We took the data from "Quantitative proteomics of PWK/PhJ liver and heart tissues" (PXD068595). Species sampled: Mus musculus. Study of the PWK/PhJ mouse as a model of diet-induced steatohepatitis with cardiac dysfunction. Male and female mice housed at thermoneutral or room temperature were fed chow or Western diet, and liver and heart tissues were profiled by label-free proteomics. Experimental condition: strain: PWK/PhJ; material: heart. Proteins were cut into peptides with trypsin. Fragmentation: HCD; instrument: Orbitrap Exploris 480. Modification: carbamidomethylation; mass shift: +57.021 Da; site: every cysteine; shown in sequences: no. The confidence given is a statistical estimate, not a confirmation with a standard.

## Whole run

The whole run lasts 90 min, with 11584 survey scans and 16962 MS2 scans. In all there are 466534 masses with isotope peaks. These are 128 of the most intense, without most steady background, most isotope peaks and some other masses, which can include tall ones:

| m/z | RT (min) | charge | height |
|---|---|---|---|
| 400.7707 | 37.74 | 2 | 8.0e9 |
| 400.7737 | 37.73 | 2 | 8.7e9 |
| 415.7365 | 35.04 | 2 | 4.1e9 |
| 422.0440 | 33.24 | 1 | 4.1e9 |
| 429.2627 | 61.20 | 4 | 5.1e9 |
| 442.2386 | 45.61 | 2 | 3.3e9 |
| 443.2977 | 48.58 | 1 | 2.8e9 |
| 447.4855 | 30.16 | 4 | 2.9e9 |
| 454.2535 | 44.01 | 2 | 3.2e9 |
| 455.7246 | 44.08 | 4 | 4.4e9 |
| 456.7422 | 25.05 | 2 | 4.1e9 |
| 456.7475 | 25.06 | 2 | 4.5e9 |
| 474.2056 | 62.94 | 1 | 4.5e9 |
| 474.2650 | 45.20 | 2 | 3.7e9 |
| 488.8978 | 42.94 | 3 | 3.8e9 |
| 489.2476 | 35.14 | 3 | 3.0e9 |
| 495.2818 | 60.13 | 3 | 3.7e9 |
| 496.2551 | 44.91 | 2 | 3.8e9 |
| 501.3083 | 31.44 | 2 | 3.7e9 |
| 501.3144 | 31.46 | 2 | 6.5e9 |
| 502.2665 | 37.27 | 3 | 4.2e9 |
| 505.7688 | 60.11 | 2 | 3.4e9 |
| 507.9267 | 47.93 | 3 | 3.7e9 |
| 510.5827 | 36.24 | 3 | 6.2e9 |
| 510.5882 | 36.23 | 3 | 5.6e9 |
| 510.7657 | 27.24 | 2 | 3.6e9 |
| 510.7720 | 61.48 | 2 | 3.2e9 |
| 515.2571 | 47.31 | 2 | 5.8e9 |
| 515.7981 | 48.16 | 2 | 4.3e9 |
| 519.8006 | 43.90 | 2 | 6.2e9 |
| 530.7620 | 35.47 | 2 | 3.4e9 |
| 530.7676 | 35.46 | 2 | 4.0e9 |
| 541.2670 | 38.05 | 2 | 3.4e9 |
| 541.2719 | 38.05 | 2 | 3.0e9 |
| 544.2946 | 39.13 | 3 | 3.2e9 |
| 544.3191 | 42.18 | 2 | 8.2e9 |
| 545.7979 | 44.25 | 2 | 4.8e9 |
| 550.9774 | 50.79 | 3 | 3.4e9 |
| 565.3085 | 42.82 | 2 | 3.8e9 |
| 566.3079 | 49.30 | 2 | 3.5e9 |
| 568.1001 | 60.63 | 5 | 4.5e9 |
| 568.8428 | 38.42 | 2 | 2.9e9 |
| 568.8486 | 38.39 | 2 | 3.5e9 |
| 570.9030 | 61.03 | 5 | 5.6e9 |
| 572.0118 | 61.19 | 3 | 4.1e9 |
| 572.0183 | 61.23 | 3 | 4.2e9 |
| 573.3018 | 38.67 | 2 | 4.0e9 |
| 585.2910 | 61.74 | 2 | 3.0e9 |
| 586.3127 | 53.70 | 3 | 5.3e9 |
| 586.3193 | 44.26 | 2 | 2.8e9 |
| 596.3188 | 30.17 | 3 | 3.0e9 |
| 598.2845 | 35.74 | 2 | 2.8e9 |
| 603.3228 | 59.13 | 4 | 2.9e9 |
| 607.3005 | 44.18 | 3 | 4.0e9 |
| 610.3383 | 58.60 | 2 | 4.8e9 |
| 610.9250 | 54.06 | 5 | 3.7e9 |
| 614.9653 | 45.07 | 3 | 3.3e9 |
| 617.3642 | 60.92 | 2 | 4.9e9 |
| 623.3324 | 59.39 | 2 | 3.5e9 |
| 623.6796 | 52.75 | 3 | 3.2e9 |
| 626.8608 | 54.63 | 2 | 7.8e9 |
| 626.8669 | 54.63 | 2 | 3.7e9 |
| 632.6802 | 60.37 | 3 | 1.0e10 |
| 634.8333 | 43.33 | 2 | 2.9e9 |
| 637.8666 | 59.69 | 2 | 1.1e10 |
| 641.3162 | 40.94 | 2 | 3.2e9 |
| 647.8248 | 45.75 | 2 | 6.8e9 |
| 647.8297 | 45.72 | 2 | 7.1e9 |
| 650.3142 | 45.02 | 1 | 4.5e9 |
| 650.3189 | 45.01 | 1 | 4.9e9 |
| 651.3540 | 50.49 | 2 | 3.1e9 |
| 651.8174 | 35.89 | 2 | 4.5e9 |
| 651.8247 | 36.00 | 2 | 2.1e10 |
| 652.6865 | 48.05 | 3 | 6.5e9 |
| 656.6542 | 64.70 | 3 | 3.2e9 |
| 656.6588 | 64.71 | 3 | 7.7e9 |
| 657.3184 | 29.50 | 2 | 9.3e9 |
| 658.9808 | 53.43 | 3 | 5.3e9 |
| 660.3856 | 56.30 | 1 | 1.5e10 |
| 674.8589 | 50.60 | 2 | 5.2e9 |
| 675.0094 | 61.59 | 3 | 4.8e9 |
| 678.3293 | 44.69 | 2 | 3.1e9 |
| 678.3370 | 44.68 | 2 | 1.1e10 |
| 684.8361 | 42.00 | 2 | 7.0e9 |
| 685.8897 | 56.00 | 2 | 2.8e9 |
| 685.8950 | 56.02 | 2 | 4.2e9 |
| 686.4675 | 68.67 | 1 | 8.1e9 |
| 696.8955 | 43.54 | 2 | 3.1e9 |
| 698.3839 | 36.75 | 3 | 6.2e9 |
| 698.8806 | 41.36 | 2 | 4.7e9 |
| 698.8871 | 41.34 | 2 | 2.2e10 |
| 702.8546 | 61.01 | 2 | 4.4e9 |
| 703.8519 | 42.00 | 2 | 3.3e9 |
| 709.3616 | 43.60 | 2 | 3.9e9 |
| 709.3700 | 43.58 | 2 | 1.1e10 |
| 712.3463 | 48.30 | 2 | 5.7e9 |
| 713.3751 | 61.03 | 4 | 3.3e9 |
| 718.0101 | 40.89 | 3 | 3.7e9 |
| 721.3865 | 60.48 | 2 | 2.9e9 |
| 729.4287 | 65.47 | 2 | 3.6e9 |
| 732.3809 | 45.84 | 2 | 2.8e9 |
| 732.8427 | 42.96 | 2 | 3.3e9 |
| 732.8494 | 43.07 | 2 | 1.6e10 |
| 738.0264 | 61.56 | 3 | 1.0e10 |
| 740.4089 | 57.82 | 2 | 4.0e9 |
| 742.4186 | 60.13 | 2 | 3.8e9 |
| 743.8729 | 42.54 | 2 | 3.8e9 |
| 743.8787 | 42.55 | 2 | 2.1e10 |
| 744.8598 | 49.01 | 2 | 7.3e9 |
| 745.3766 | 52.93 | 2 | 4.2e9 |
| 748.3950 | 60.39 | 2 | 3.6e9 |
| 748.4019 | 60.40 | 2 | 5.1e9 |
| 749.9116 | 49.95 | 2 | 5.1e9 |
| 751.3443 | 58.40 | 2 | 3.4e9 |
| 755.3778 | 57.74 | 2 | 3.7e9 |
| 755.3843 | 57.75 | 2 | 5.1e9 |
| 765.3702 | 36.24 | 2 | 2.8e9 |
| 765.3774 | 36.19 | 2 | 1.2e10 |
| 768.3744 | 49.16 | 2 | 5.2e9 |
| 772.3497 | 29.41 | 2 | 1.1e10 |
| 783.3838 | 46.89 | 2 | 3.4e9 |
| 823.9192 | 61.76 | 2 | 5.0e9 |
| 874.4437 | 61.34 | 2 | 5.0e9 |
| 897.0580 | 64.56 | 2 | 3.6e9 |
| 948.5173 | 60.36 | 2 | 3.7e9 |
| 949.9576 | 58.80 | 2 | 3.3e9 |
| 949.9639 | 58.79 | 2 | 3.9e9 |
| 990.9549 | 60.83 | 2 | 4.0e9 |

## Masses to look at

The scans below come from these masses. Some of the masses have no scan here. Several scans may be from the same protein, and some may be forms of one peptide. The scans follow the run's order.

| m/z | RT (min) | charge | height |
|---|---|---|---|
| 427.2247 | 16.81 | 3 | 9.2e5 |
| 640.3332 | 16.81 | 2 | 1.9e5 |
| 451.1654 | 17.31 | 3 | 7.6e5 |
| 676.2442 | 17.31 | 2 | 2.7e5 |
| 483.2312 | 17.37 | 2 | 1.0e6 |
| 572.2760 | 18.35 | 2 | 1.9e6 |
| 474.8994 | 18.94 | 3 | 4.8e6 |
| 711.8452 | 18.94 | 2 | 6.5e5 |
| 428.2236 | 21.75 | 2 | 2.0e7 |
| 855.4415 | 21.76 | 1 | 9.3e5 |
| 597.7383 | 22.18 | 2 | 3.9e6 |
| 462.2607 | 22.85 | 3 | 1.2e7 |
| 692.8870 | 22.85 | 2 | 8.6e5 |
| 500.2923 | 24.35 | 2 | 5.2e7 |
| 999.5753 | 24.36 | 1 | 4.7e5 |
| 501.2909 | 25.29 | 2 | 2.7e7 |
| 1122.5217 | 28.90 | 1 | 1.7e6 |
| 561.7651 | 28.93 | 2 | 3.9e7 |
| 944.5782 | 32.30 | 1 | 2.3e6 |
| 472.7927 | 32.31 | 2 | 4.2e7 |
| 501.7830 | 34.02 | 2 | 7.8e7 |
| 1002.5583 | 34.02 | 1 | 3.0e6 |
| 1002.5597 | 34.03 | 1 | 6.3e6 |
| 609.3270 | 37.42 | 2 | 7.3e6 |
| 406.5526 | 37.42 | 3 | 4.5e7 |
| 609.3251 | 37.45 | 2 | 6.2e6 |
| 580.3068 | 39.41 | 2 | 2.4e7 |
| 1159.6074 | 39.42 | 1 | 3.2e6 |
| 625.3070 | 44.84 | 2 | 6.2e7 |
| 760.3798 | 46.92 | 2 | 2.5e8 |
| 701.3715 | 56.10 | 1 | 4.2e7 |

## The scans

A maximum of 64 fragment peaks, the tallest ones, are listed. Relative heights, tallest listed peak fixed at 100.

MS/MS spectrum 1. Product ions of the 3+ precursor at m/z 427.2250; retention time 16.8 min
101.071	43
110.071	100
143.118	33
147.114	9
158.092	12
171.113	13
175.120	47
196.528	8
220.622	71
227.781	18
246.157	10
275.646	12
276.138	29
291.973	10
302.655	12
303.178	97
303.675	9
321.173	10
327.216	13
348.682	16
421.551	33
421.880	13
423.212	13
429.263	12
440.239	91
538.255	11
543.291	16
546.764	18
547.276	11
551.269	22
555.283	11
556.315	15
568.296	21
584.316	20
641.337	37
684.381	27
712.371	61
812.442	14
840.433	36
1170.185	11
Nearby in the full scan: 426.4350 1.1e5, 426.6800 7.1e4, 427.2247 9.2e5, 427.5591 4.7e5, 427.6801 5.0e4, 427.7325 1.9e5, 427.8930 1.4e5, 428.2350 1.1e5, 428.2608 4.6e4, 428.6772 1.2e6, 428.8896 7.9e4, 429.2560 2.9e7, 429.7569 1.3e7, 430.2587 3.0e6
Proposed sequence: AVRQEGAQHGAR - high, 99%
Protein: Myosin light chain kinase 3 (Mylk3, Q3UIZ8)
Peak assignments: 101.071 is immonium Q, 110.071 is immonium H, 143.118 is a2, 158.092 is y1-NH3, 171.113 is b2, 175.120 is y1, 220.622 is y4^2+, 246.157 is y2, 276.138 is y5-NH3^2+, 303.178 is y3, 321.173 is b6^2+, 327.216 is b3, 348.682 is y7^2+, 421.551 is precursor-NH3^3+, 423.212 is y4-NH3, 440.239 is y4, 546.764 is y10-NH3^2+, 551.269 is y5-NH3, 555.283 is y10^2+, 568.296 is y5, 584.316 is b5, 641.337 is b6, 684.381 is a7, 712.371 is b7, 812.442 is a8, 840.433 is b8

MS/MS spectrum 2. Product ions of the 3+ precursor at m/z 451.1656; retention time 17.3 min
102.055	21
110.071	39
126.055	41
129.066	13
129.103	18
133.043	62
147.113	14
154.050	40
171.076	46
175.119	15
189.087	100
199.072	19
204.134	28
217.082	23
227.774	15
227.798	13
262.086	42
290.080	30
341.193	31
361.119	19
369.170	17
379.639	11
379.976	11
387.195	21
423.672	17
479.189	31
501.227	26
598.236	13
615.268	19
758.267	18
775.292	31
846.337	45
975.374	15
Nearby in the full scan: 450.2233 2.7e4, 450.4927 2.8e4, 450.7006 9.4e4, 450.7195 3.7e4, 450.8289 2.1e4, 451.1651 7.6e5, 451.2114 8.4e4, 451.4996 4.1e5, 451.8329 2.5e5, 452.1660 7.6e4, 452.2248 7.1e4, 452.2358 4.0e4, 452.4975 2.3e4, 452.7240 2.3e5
Proposed sequence: SECEACNCHGK - high, 99%
Protein: Laminin subunit alpha-2 (Lama2, Q60675)
Peak assignments: 102.055 is immonium E, 110.071 is immonium H, 129.103 is y1-H2O, 133.043 is immonium C(cam), 147.113 is y1, 189.087 is a2, 199.072 is b2-H2O, 204.134 is y2, 217.082 is b2, 262.086 is internal-EC-CO, 290.080 is internal-EC, 341.193 is y3, 361.119 is internal-CEA, 379.639 is y6-NH3^2+, 423.672 is y7^2+, 479.189 is y8-H2O^2+, 501.227 is y4, 598.236 is y5-NH3, 615.268 is y5, 758.267 is y6-NH3, 775.292 is y6, 846.337 is y7, 975.374 is y8

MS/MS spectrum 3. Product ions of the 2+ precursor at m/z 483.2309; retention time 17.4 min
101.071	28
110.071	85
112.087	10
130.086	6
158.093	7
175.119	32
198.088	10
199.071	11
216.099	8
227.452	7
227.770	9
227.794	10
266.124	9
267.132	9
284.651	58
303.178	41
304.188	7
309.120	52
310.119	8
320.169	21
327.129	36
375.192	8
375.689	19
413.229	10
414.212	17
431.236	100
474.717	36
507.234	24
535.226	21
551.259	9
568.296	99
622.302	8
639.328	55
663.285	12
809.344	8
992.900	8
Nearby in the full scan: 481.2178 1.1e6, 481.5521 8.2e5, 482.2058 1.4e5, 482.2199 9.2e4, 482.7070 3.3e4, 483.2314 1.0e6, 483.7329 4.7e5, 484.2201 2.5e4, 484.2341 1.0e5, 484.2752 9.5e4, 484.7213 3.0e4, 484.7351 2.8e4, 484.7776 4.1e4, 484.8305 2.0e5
Proposed sequence: (pyro)-QSQAHQQR - high, 99%
Protein: Laminin subunit alpha-2 (Lama2, Q60675)
Peak assignments: 101.071 is immonium Q, 110.071 is immonium H, 112.087 is immonium R-NH3, 158.093 is y1-NH3, 175.119 is y1, 198.088 is internal-SQ-H2O, 199.071 is b2, 216.099 is internal-SQ, 266.124 is internal-HQ, 284.651 is y4^2+, 303.178 is y2, 309.120 is b3-H2O, 320.169 is y5^2+, 327.129 is b3, 375.689 is y6-NH3^2+, 413.229 is y3-H2O, 414.212 is y3-NH3, 431.236 is y3, 474.717 is precursor-NH3^2+, 507.234 is a5, 535.226 is b5, 568.296 is y4, 622.302 is y5-NH3, 639.328 is y5, 663.285 is b6

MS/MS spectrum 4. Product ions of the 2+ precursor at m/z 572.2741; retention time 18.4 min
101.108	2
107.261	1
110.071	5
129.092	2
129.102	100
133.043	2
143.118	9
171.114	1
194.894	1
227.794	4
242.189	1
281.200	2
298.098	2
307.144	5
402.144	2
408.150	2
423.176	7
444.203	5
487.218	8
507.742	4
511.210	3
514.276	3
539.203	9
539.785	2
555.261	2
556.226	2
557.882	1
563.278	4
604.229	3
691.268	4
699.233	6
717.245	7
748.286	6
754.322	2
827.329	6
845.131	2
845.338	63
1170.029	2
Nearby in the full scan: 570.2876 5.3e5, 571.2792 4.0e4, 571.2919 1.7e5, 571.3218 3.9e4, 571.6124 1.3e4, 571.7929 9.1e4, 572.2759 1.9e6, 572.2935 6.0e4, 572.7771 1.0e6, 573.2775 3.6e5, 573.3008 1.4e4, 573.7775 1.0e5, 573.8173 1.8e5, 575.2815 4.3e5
Proposed sequence: GLKPGSCHCK - high, 99%
Protein: Laminin subunit alpha-2 (Lama2, Q60675)
Peak assignments: 101.108 is immonium K, 110.071 is immonium H, 129.102 is y1-H2O, 133.043 is immonium C(cam), 143.118 is a2, 171.114 is b2, 242.189 is internal-LK, 281.200 is b3-H2O, 298.098 is internal-CH, 307.144 is y2, 402.144 is internal-PGSC, 423.176 is y7^2+, 444.203 is y3, 487.218 is y8^2+, 539.203 is internal-PGSCH, 563.278 is precursor-H2O^2+, 604.229 is y4, 691.268 is y5, 699.233 is internal-PGSCHC, 748.286 is y6, 827.329 is y7-H2O, 845.338 is y7

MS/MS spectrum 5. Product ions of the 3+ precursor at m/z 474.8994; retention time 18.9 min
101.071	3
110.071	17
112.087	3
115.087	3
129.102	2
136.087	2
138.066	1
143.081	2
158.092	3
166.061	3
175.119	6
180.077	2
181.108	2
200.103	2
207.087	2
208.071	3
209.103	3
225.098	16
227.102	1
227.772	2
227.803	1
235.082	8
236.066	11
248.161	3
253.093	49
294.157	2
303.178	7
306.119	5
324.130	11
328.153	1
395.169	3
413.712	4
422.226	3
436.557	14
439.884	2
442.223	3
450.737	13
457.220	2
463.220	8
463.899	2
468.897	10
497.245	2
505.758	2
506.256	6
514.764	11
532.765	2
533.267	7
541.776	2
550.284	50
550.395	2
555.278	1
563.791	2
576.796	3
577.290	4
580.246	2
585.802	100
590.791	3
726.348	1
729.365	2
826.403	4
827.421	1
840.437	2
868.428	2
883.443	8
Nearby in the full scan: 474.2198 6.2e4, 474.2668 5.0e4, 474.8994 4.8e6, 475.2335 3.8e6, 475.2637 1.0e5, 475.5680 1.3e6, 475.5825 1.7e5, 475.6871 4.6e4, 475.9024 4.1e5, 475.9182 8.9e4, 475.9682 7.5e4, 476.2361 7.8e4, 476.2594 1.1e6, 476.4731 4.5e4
Proposed sequence: DHAAQGPGRTEAGR - high, 99%
Protein: Myosin light chain kinase 3 (Mylk3, Q3UIZ8)
Peak assignments: 101.071 is immonium Q, 110.071 is immonium H, 112.087 is immonium R-NH3, 115.087 is internal-AA-CO, 143.081 is internal-AA, 158.092 is y1-NH3, 175.119 is y1, 181.108 is internal-HA-CO, 200.103 is internal-AQ, 209.103 is internal-HA, 225.098 is a2, 235.082 is b2-H2O, 253.093 is b2, 303.178 is y3, 306.119 is b3-H2O, 324.130 is b3, 395.169 is b4, 413.712 is y8-NH3^2+, 422.226 is y8^2+, 436.557 is y13^3+, 442.223 is y9-NH3^2+, 450.737 is y9^2+, 468.897 is precursor-H2O^3+, 505.758 is y10-H2O^2+, 506.256 is y10-NH3^2+, 514.764 is y10^2+, 533.267 is y5, 541.776 is y11-NH3^2+, 550.284 is y11^2+, 576.796 is y12-H2O^2+, 577.290 is y12-NH3^2+, 580.246 is b6, 585.802 is y12^2+, 729.365 is y7-NH3, 883.443 is y9-NH3

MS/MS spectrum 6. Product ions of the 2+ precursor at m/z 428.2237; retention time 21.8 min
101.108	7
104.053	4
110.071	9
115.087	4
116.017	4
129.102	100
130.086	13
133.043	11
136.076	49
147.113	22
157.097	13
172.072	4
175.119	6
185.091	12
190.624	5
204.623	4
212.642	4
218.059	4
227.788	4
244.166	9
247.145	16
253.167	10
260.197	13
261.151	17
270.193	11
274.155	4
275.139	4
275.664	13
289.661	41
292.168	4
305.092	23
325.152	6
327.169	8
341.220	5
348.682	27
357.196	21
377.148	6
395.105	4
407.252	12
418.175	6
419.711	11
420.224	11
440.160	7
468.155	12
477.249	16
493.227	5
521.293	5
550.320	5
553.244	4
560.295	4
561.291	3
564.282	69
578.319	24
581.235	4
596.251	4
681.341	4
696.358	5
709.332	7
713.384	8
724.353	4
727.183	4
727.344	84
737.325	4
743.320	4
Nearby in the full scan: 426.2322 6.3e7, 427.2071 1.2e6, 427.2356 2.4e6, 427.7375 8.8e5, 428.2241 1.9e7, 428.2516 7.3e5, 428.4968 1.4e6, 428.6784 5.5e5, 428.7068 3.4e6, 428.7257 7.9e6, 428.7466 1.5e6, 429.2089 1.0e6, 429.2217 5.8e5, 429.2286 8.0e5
Proposed sequence: KYSGCLK - high, 99%
Protein: Laminin subunit alpha-2 (Lama2, Q60675)
Peak assignments: 101.108 is a1, 129.102 is y1-H2O, 130.086 is y1-NH3, 133.043 is immonium C(cam), 136.076 is immonium Y, 147.113 is y1, 260.197 is y2, 274.155 is b2-H2O, 275.139 is b2-NH3, 292.168 is b2, 305.092 is internal-SGC, 418.175 is internal-SGCL, 419.711 is precursor-NH3^2+, 420.224 is y3, 468.155 is internal-YSGC, 477.249 is y4, 564.282 is y5, 596.251 is b5, 681.341 is a6, 709.332 is b6, 727.344 is y6

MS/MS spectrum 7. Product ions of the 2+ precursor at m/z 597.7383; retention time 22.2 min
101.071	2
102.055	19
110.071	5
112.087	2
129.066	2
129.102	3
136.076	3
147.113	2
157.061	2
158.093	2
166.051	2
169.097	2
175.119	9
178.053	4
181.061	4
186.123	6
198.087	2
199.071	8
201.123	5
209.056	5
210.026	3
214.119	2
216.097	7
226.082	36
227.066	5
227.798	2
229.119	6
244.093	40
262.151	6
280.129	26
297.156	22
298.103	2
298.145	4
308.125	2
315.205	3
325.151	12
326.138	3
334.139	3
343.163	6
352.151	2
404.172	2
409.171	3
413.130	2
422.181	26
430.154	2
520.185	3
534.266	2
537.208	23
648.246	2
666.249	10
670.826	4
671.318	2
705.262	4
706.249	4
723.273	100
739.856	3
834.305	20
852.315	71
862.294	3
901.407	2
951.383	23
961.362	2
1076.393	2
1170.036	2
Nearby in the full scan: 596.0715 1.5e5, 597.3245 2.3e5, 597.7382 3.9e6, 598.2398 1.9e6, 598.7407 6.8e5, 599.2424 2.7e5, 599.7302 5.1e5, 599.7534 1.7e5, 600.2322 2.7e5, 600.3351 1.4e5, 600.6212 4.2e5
Proposed sequence: ENVEGEDCSR - high, 99%
Protein: Laminin subunit alpha-2 (Lama2, Q60675)
Peak assignments: 102.055 is a1, 112.087 is immonium R-NH3, 158.093 is y1-NH3, 175.119 is y1, 186.123 is internal-NV-CO, 201.123 is internal-VE-CO, 214.119 is internal-NV, 216.097 is a2, 226.082 is b2-H2O, 227.066 is b2-NH3, 229.119 is internal-VE, 244.093 is b2, 262.151 is y2, 325.151 is b3-H2O, 326.138 is b3-NH3, 343.163 is b3, 404.172 is y3-H2O, 422.181 is y3, 520.185 is y4-NH3, 537.208 is y4, 648.246 is y5-H2O, 666.249 is y5, 705.262 is y6-H2O, 706.249 is y6-NH3, 723.273 is y6, 834.305 is y7-H2O, 852.315 is y7, 951.383 is y8

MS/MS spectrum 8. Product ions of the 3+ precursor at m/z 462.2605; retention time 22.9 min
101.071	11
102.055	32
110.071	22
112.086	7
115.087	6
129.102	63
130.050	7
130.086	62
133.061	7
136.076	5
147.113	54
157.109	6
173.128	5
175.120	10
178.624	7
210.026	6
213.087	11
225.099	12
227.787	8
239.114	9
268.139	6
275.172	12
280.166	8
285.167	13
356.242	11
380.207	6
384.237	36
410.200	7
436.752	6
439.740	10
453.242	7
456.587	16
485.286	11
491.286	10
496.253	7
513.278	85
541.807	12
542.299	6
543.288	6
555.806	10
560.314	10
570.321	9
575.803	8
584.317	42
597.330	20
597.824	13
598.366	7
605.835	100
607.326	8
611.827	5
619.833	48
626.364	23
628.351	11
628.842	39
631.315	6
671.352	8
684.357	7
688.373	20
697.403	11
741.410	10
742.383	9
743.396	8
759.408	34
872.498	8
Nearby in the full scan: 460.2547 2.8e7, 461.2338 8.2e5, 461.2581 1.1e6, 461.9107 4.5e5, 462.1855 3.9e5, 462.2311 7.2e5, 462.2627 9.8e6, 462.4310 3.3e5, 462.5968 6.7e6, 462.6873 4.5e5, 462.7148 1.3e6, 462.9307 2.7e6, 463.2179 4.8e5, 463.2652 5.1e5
Proposed sequence: RQVEIAQREGAK - high, 99%
Protein: Argininosuccinate synthase (Ass1, P16460)
Peak assignments: 101.071 is immonium Q, 102.055 is immonium E, 112.086 is immonium R-NH3, 129.102 is y1-H2O, 130.086 is y1-NH3, 147.113 is y1, 268.139 is b2-NH3, 275.172 is y3, 285.167 is b2, 356.242 is a3, 380.207 is y7^2+, 384.237 is b3, 436.752 is y8^2+, 456.587 is precursor-NH3^3+, 485.286 is a4, 491.286 is b8^2+, 496.253 is b4-NH3, 513.278 is b4, 541.807 is y10-H2O^2+, 542.299 is y5-H2O, 543.288 is y5-NH3, 555.806 is b9^2+, 560.314 is y5, 575.803 is b10-NH3^2+, 584.317 is b10^2+, 598.366 is a5, 605.835 is y11-H2O^2+, 619.833 is b11^2+, 626.364 is b5, 671.352 is y6-NH3, 688.373 is y6, 697.403 is b6, 741.410 is y7-H2O, 742.383 is y7-NH3, 759.408 is y7, 872.498 is y8

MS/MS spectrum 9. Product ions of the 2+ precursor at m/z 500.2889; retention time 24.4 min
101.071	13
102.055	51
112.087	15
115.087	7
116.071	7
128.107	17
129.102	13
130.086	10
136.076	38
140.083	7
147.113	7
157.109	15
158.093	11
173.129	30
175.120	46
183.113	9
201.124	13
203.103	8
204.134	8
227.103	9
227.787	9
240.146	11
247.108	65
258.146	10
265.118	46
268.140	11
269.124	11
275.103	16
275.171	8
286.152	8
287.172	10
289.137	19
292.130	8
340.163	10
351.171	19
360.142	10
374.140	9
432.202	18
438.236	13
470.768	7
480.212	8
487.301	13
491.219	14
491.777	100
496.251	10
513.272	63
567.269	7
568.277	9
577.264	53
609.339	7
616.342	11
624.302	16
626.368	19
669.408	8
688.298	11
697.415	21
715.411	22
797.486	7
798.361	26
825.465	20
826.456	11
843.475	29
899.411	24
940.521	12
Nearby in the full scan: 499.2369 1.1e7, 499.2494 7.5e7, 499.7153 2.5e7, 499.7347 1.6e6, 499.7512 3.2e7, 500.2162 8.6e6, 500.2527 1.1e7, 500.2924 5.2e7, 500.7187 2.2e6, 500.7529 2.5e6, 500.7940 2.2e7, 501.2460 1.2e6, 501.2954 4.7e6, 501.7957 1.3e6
Compared with scan 8, this peptide measures about 385.20 Da lighter. The peaks in common include that scan's b4 and b5. Shifted by that mass: scan 8's y5 to 175.120 (y1 here), y8 to 487.301 (y4 here).
Proposed sequence: RQVEIAQR - high, 99%
Protein: Argininosuccinate synthase (Ass1, P16460)
Peak assignments: 101.071 is immonium Q, 102.055 is immonium E, 112.087 is immonium R-NH3, 157.109 is y1-H2O, 158.093 is y1-NH3, 175.120 is y1, 268.140 is b2-NH3, 286.152 is y2-NH3, 487.301 is y4, 491.777 is precursor-NH3^2+, 496.251 is b4-NH3, 513.272 is b4, 609.339 is b5-NH3, 616.342 is y5, 626.368 is b5, 715.411 is y6, 825.465 is b7, 826.456 is y7-NH3, 843.475 is y7

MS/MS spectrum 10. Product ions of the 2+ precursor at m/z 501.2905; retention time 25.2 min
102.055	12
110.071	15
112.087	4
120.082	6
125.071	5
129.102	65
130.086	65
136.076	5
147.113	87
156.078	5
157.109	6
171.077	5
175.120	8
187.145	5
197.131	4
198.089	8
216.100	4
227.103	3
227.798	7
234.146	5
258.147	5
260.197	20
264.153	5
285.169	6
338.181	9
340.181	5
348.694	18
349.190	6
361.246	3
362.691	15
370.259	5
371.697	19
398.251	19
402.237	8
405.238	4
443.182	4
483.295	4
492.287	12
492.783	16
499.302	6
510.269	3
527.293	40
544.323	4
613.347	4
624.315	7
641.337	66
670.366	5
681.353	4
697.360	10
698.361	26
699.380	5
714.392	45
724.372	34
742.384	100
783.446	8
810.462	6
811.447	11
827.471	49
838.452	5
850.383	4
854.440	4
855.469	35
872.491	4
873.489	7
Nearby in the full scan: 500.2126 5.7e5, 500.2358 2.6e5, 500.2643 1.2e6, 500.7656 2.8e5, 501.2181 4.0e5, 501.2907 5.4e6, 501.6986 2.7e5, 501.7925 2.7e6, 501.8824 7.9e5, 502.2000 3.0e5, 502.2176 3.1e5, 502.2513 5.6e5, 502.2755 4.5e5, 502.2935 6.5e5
Proposed sequence: RQIENTLK - high, 99%
Protein: Laminin subunit alpha-2 (Lama2, Q60675)
Peak assignments: 102.055 is immonium E, 112.087 is immonium R-NH3, 129.102 is y1-H2O, 130.086 is y1-NH3, 147.113 is y1, 198.089 is internal-NT-H2O, 216.100 is internal-NT, 260.197 is y2, 264.153 is b4^2+, 285.169 is b2, 361.246 is y3, 362.691 is b6-H2O^2+, 370.259 is a3, 371.697 is b6^2+, 398.251 is b3, 492.287 is precursor-H2O^2+, 492.783 is precursor-NH3^2+, 499.302 is a4, 510.269 is b4-NH3, 527.293 is b4, 624.315 is b5-NH3, 641.337 is b5, 714.392 is a6, 724.372 is b6-H2O, 742.384 is b6, 827.471 is y7-H2O, 855.469 is b7

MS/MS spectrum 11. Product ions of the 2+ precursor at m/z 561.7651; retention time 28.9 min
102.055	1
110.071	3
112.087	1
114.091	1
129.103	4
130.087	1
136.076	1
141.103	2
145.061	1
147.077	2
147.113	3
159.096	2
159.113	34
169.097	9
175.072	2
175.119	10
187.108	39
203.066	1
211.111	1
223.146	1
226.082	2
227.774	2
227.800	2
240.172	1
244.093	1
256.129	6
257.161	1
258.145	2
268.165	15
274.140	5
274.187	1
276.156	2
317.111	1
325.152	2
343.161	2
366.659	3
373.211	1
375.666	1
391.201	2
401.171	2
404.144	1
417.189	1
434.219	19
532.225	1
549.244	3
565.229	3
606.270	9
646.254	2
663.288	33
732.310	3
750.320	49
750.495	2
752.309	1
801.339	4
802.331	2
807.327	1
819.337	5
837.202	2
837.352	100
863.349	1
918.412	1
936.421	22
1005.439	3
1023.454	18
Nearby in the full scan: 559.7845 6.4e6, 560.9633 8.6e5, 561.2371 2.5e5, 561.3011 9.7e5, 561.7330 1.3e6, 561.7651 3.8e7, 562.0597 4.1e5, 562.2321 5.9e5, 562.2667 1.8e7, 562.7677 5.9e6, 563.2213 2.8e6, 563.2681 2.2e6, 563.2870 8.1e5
Proposed sequence: VSVSSGGDCVR - high, 99%
Protein: Laminin subunit alpha-2 (Lama2, Q60675)
Peak assignments: 112.087 is immonium R-NH3, 145.061 is internal-SG, 147.077 is internal-SS-CO, 159.113 is a2, 169.097 is b2-H2O, 175.072 is internal-SS, 175.119 is y1, 187.108 is b2, 256.129 is internal-SVS-H2O, 257.161 is y2-NH3, 268.165 is b3-H2O, 274.140 is internal-SVS, 274.187 is y2, 317.111 is internal-SGGD, 366.659 is y7-H2O^2+, 373.211 is b4, 375.666 is y7^2+, 417.189 is y3-NH3, 434.219 is y3, 549.244 is y4, 606.270 is y5, 663.288 is y6, 732.310 is y7-H2O, 750.320 is y7, 819.337 is y8-H2O, 837.352 is y8, 918.412 is y9-H2O, 936.421 is y9, 1005.439 is y10-H2O, 1023.454 is y10

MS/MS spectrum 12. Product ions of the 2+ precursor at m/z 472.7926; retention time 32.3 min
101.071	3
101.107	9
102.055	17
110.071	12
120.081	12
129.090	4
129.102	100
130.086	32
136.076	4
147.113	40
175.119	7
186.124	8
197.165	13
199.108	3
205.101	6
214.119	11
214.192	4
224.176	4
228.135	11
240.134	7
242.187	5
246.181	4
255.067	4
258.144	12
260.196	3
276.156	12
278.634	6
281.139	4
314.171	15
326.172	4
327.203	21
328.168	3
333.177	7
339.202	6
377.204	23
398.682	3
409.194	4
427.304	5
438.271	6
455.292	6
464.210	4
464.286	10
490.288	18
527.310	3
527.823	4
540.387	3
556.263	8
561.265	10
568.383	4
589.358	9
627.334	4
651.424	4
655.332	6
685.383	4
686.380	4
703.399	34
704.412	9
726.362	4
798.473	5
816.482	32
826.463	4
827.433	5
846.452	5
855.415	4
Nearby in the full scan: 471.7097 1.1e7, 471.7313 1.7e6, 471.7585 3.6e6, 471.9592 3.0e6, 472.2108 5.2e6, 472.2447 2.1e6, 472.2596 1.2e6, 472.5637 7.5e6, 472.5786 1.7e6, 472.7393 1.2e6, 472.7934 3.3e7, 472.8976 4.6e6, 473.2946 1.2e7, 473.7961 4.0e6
Proposed sequence: KLNVLTEK - high, 99%
Protein: Myosin light chain kinase 3 (Mylk3, Q3UIZ8)
Peak assignments: 101.107 is a1, 102.055 is immonium E, 129.102 is y1-H2O, 130.086 is y1-NH3, 147.113 is y1, 186.124 is internal-NV-CO, 214.119 is internal-NV, 214.192 is a2, 224.176 is b2-H2O, 228.135 is internal-LN, 242.187 is b2, 258.144 is y2-H2O, 276.156 is y2, 327.203 is internal-LNV, 339.202 is b3-NH3, 377.204 is y3, 438.271 is b4-NH3, 490.288 is y4, 540.387 is a5, 568.383 is b5, 589.358 is y5, 651.424 is b6-H2O, 685.383 is y6-H2O, 686.380 is y6-NH3, 703.399 is y6, 798.473 is b7, 816.482 is y7

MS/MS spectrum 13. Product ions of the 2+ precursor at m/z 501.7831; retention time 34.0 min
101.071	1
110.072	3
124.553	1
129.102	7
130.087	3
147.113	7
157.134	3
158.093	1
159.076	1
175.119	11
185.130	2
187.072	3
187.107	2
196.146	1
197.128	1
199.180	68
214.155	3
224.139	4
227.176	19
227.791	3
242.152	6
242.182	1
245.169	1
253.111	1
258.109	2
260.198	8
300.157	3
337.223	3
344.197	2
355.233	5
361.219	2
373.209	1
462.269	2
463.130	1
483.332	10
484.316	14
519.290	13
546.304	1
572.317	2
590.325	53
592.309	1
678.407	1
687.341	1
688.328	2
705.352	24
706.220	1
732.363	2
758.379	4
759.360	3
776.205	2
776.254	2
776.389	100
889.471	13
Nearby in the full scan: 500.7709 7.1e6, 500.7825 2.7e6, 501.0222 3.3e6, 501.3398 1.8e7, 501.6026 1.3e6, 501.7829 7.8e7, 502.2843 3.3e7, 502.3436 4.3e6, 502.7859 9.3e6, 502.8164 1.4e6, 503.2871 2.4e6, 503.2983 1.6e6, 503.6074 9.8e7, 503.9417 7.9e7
Proposed sequence: IIADAGTSVR - high, 99%
Protein: Laminin subunit alpha-2 (Lama2, Q60675)
Peak assignments: 157.134 is internal-IA-CO, 158.093 is y1-NH3, 159.076 is internal-GT, 175.119 is y1, 185.130 is internal-IA, 187.072 is internal-AD, 187.107 is internal-SV, 199.180 is a2, 227.176 is b2, 258.109 is internal-ADA, 300.157 is internal-IAD, 344.197 is y3-NH3, 361.219 is y3, 462.269 is y4, 519.290 is y5, 572.317 is y6-H2O, 590.325 is y6, 687.341 is y7-H2O, 688.328 is y7-NH3, 705.352 is y7, 758.379 is y8-H2O, 759.360 is y8-NH3, 776.389 is y8, 889.471 is y9

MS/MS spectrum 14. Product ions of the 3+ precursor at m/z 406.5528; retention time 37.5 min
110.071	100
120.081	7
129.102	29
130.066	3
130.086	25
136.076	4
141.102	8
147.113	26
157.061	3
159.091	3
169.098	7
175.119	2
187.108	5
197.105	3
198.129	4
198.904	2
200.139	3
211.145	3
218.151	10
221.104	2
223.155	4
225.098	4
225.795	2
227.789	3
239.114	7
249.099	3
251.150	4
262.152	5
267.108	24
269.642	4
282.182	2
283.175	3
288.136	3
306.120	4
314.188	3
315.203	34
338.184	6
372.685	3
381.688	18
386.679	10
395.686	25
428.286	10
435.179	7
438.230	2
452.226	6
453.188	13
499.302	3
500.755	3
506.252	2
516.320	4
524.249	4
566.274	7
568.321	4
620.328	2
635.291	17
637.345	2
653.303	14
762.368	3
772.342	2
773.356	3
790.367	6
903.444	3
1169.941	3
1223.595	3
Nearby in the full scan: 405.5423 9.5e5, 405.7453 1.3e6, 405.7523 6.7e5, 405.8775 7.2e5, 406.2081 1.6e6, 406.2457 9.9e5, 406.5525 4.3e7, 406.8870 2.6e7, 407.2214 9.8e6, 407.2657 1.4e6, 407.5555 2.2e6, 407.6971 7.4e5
Proposed sequence: HEWLSHLPAK - high, 99%
Protein: Myosin light chain kinase 3 (Mylk3, Q3UIZ8)
Peak assignments: 110.071 is immonium H, 129.102 is y1-H2O, 130.086 is y1-NH3, 141.102 is internal-PA-CO, 147.113 is y1, 159.091 is immonium W, 169.098 is internal-PA, 200.139 is y2-H2O, 211.145 is internal-LP, 218.151 is y2, 223.155 is internal-HL-CO, 225.098 is internal-SH, 239.114 is a2, 249.099 is b2-H2O, 251.150 is internal-HL, 267.108 is b2, 282.182 is internal-LPA, 283.175 is y5^2+, 315.203 is y3, 338.184 is internal-LSH, 386.679 is b6-H2O^2+, 395.686 is b6^2+, 428.286 is y4, 435.179 is b3-H2O, 452.226 is b7^2+, 453.188 is b3, 500.755 is b8^2+, 566.274 is b4, 635.291 is b5-H2O, 653.303 is b5, 762.368 is a6, 772.342 is b6-H2O, 790.367 is b6, 903.444 is b7

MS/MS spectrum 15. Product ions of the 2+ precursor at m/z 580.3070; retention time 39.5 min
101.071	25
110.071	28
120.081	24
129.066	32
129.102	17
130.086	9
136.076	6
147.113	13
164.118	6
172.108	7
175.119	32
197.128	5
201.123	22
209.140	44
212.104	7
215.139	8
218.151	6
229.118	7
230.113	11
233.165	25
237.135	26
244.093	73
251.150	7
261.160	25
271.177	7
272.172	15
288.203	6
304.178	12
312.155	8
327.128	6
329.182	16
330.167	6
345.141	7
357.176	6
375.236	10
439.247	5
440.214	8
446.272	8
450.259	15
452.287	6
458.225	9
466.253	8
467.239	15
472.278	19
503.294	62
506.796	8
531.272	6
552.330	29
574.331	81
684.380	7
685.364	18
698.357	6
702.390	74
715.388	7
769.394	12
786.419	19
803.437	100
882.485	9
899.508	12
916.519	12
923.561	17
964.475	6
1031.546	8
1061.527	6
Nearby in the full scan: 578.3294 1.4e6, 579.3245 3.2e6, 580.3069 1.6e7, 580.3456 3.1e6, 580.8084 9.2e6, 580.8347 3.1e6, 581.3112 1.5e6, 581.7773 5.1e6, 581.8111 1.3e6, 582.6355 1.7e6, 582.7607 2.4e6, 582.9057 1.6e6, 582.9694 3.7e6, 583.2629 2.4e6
Proposed sequence: GADLTQAGASLR - high, 99%
Protein: Myosin light chain kinase 3 (Mylk3, Q3UIZ8)
Peak assignments: 101.071 is a2, 129.066 is b2, 175.119 is y1, 197.128 is internal-LT-H2O, 201.123 is internal-SL, 212.104 is internal-TQ-H2O, 215.139 is internal-LT, 229.118 is internal-DL, 230.113 is internal-TQ, 244.093 is b3, 271.177 is y2-NH3, 288.203 is y2, 312.155 is internal-DLT-H2O, 329.182 is a4, 330.167 is internal-DLT, 357.176 is b4, 375.236 is y3, 440.214 is b5-H2O, 446.272 is y4, 458.225 is b5, 503.294 is y5, 574.331 is y6, 684.380 is y7-H2O, 685.364 is y7-NH3, 702.390 is y7, 803.437 is y8, 916.519 is y9, 1031.546 is y10

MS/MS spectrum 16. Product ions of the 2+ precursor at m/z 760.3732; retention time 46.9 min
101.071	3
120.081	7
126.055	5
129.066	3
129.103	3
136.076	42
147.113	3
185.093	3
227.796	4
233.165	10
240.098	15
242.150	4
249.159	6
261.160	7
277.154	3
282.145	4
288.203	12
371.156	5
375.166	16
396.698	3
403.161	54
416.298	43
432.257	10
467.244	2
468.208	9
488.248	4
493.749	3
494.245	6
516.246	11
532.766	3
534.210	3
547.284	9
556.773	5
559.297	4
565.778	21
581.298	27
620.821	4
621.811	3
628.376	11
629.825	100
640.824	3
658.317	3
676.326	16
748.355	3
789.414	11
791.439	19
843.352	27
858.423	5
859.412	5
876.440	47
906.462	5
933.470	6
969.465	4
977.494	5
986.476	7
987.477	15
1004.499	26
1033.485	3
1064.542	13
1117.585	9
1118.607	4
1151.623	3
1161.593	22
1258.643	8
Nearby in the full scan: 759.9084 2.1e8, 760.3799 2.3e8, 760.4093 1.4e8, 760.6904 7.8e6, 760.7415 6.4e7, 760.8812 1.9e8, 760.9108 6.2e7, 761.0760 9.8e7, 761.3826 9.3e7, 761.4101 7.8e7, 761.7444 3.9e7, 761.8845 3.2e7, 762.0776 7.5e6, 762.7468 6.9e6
Proposed sequence: (pyro)-QQYLQSIEDREK - high, 99%
Protein: Succinate dehydrogenase [ubiquinone] iron-sulfur subunit, mitochondrial (Sdhb, Q9CQA3)
Peak assignments: 101.071 is immonium Q, 129.103 is y1-H2O, 136.076 is immonium Y, 147.113 is y1, 240.098 is b2, 242.150 is internal-LQ, 249.159 is internal-YL-CO, 277.154 is internal-YL, 375.166 is a3, 403.161 is b3, 432.257 is y3, 488.248 is a4, 493.749 is y8-H2O^2+, 494.245 is y8-NH3^2+, 516.246 is b4, 547.284 is y4, 559.297 is y9^2+, 640.824 is y10^2+, 658.317 is y5-H2O, 676.326 is y5, 789.414 is y6, 858.423 is y7-H2O, 859.412 is y7-NH3, 876.440 is y7, 987.477 is y8-NH3, 1004.499 is y8, 1117.585 is y9
Probably co-isolated: LFPPSADYPDLRK (2+), giving 261.160 is b2, 416.298 is y3, 628.376 is y5, 791.439 is y6, 1064.542 is y9, 1161.593 is y10, 1258.643 is y11

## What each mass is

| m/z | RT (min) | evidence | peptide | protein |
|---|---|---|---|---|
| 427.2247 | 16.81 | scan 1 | AVRQEGAQHGAR | Mylk3 |
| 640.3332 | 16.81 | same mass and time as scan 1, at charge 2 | AVRQEGAQHGAR | Mylk3 |
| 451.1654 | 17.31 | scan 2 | SECEACNCHGK | Lama2 |
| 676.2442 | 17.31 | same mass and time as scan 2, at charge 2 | SECEACNCHGK | Lama2 |
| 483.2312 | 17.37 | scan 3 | (pyro)-QSQAHQQR | Lama2 |
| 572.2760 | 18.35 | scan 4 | GLKPGSCHCK | Lama2 |
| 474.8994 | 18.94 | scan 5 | DHAAQGPGRTEAGR | Mylk3 |
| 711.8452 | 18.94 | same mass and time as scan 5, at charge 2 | DHAAQGPGRTEAGR | Mylk3 |
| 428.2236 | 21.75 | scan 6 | KYSGCLK | Lama2 |
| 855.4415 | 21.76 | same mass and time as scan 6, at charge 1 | KYSGCLK | Lama2 |
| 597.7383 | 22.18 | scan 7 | ENVEGEDCSR | Lama2 |
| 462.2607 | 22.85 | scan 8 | RQVEIAQREGAK | Ass1 |
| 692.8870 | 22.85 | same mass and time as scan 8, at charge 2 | RQVEIAQREGAK | Ass1 |
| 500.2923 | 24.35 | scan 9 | RQVEIAQR | Ass1 |
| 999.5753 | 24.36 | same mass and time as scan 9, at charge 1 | RQVEIAQR | Ass1 |
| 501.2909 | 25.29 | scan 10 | RQIENTLK | Lama2 |
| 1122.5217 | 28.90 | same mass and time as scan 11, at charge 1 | VSVSSGGDCVR | Lama2 |
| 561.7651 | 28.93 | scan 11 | VSVSSGGDCVR | Lama2 |
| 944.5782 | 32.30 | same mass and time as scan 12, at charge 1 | KLNVLTEK | Mylk3 |
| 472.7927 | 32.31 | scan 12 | KLNVLTEK | Mylk3 |
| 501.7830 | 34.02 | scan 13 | IIADAGTSVR | Lama2 |
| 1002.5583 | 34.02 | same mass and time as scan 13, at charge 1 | IIADAGTSVR | Lama2 |
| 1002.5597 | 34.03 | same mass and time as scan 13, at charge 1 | IIADAGTSVR | Lama2 |
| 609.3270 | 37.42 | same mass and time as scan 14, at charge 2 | HEWLSHLPAK | Mylk3 |
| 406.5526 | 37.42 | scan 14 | HEWLSHLPAK | Mylk3 |
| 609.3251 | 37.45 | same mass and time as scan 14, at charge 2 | HEWLSHLPAK | Mylk3 |
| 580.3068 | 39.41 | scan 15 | GADLTQAGASLR | Mylk3 |
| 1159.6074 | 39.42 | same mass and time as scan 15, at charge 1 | GADLTQAGASLR | Mylk3 |
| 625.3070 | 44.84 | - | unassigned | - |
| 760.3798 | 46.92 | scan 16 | (pyro)-QQYLQSIEDREK | Sdhb |
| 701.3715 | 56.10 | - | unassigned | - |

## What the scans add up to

- Scans 1, 5, 12, 14 and 15: 5 peptides of Myosin light chain kinase 3 (Mylk3, Q3UIZ8). These scans cover residues 31-38, 102-113, 218-229, 438-451 and 743-752 of its 795 residues.
- Scans 2, 3, 4, 6, 7, 10, 11 and 13: 8 peptides of Laminin subunit alpha-2 (Lama2, Q60675). These scans cover residues 26-33, 335-345, 432-441, 486-495, 1822-1829, 2087-2096, 2142-2152 and 2487-2493 of its 3118 residues.
- Scans 8 and 9: 2 peptides of Argininosuccinate synthase (Ass1, P16460). These scans cover residues 101-112 of its 412 residues.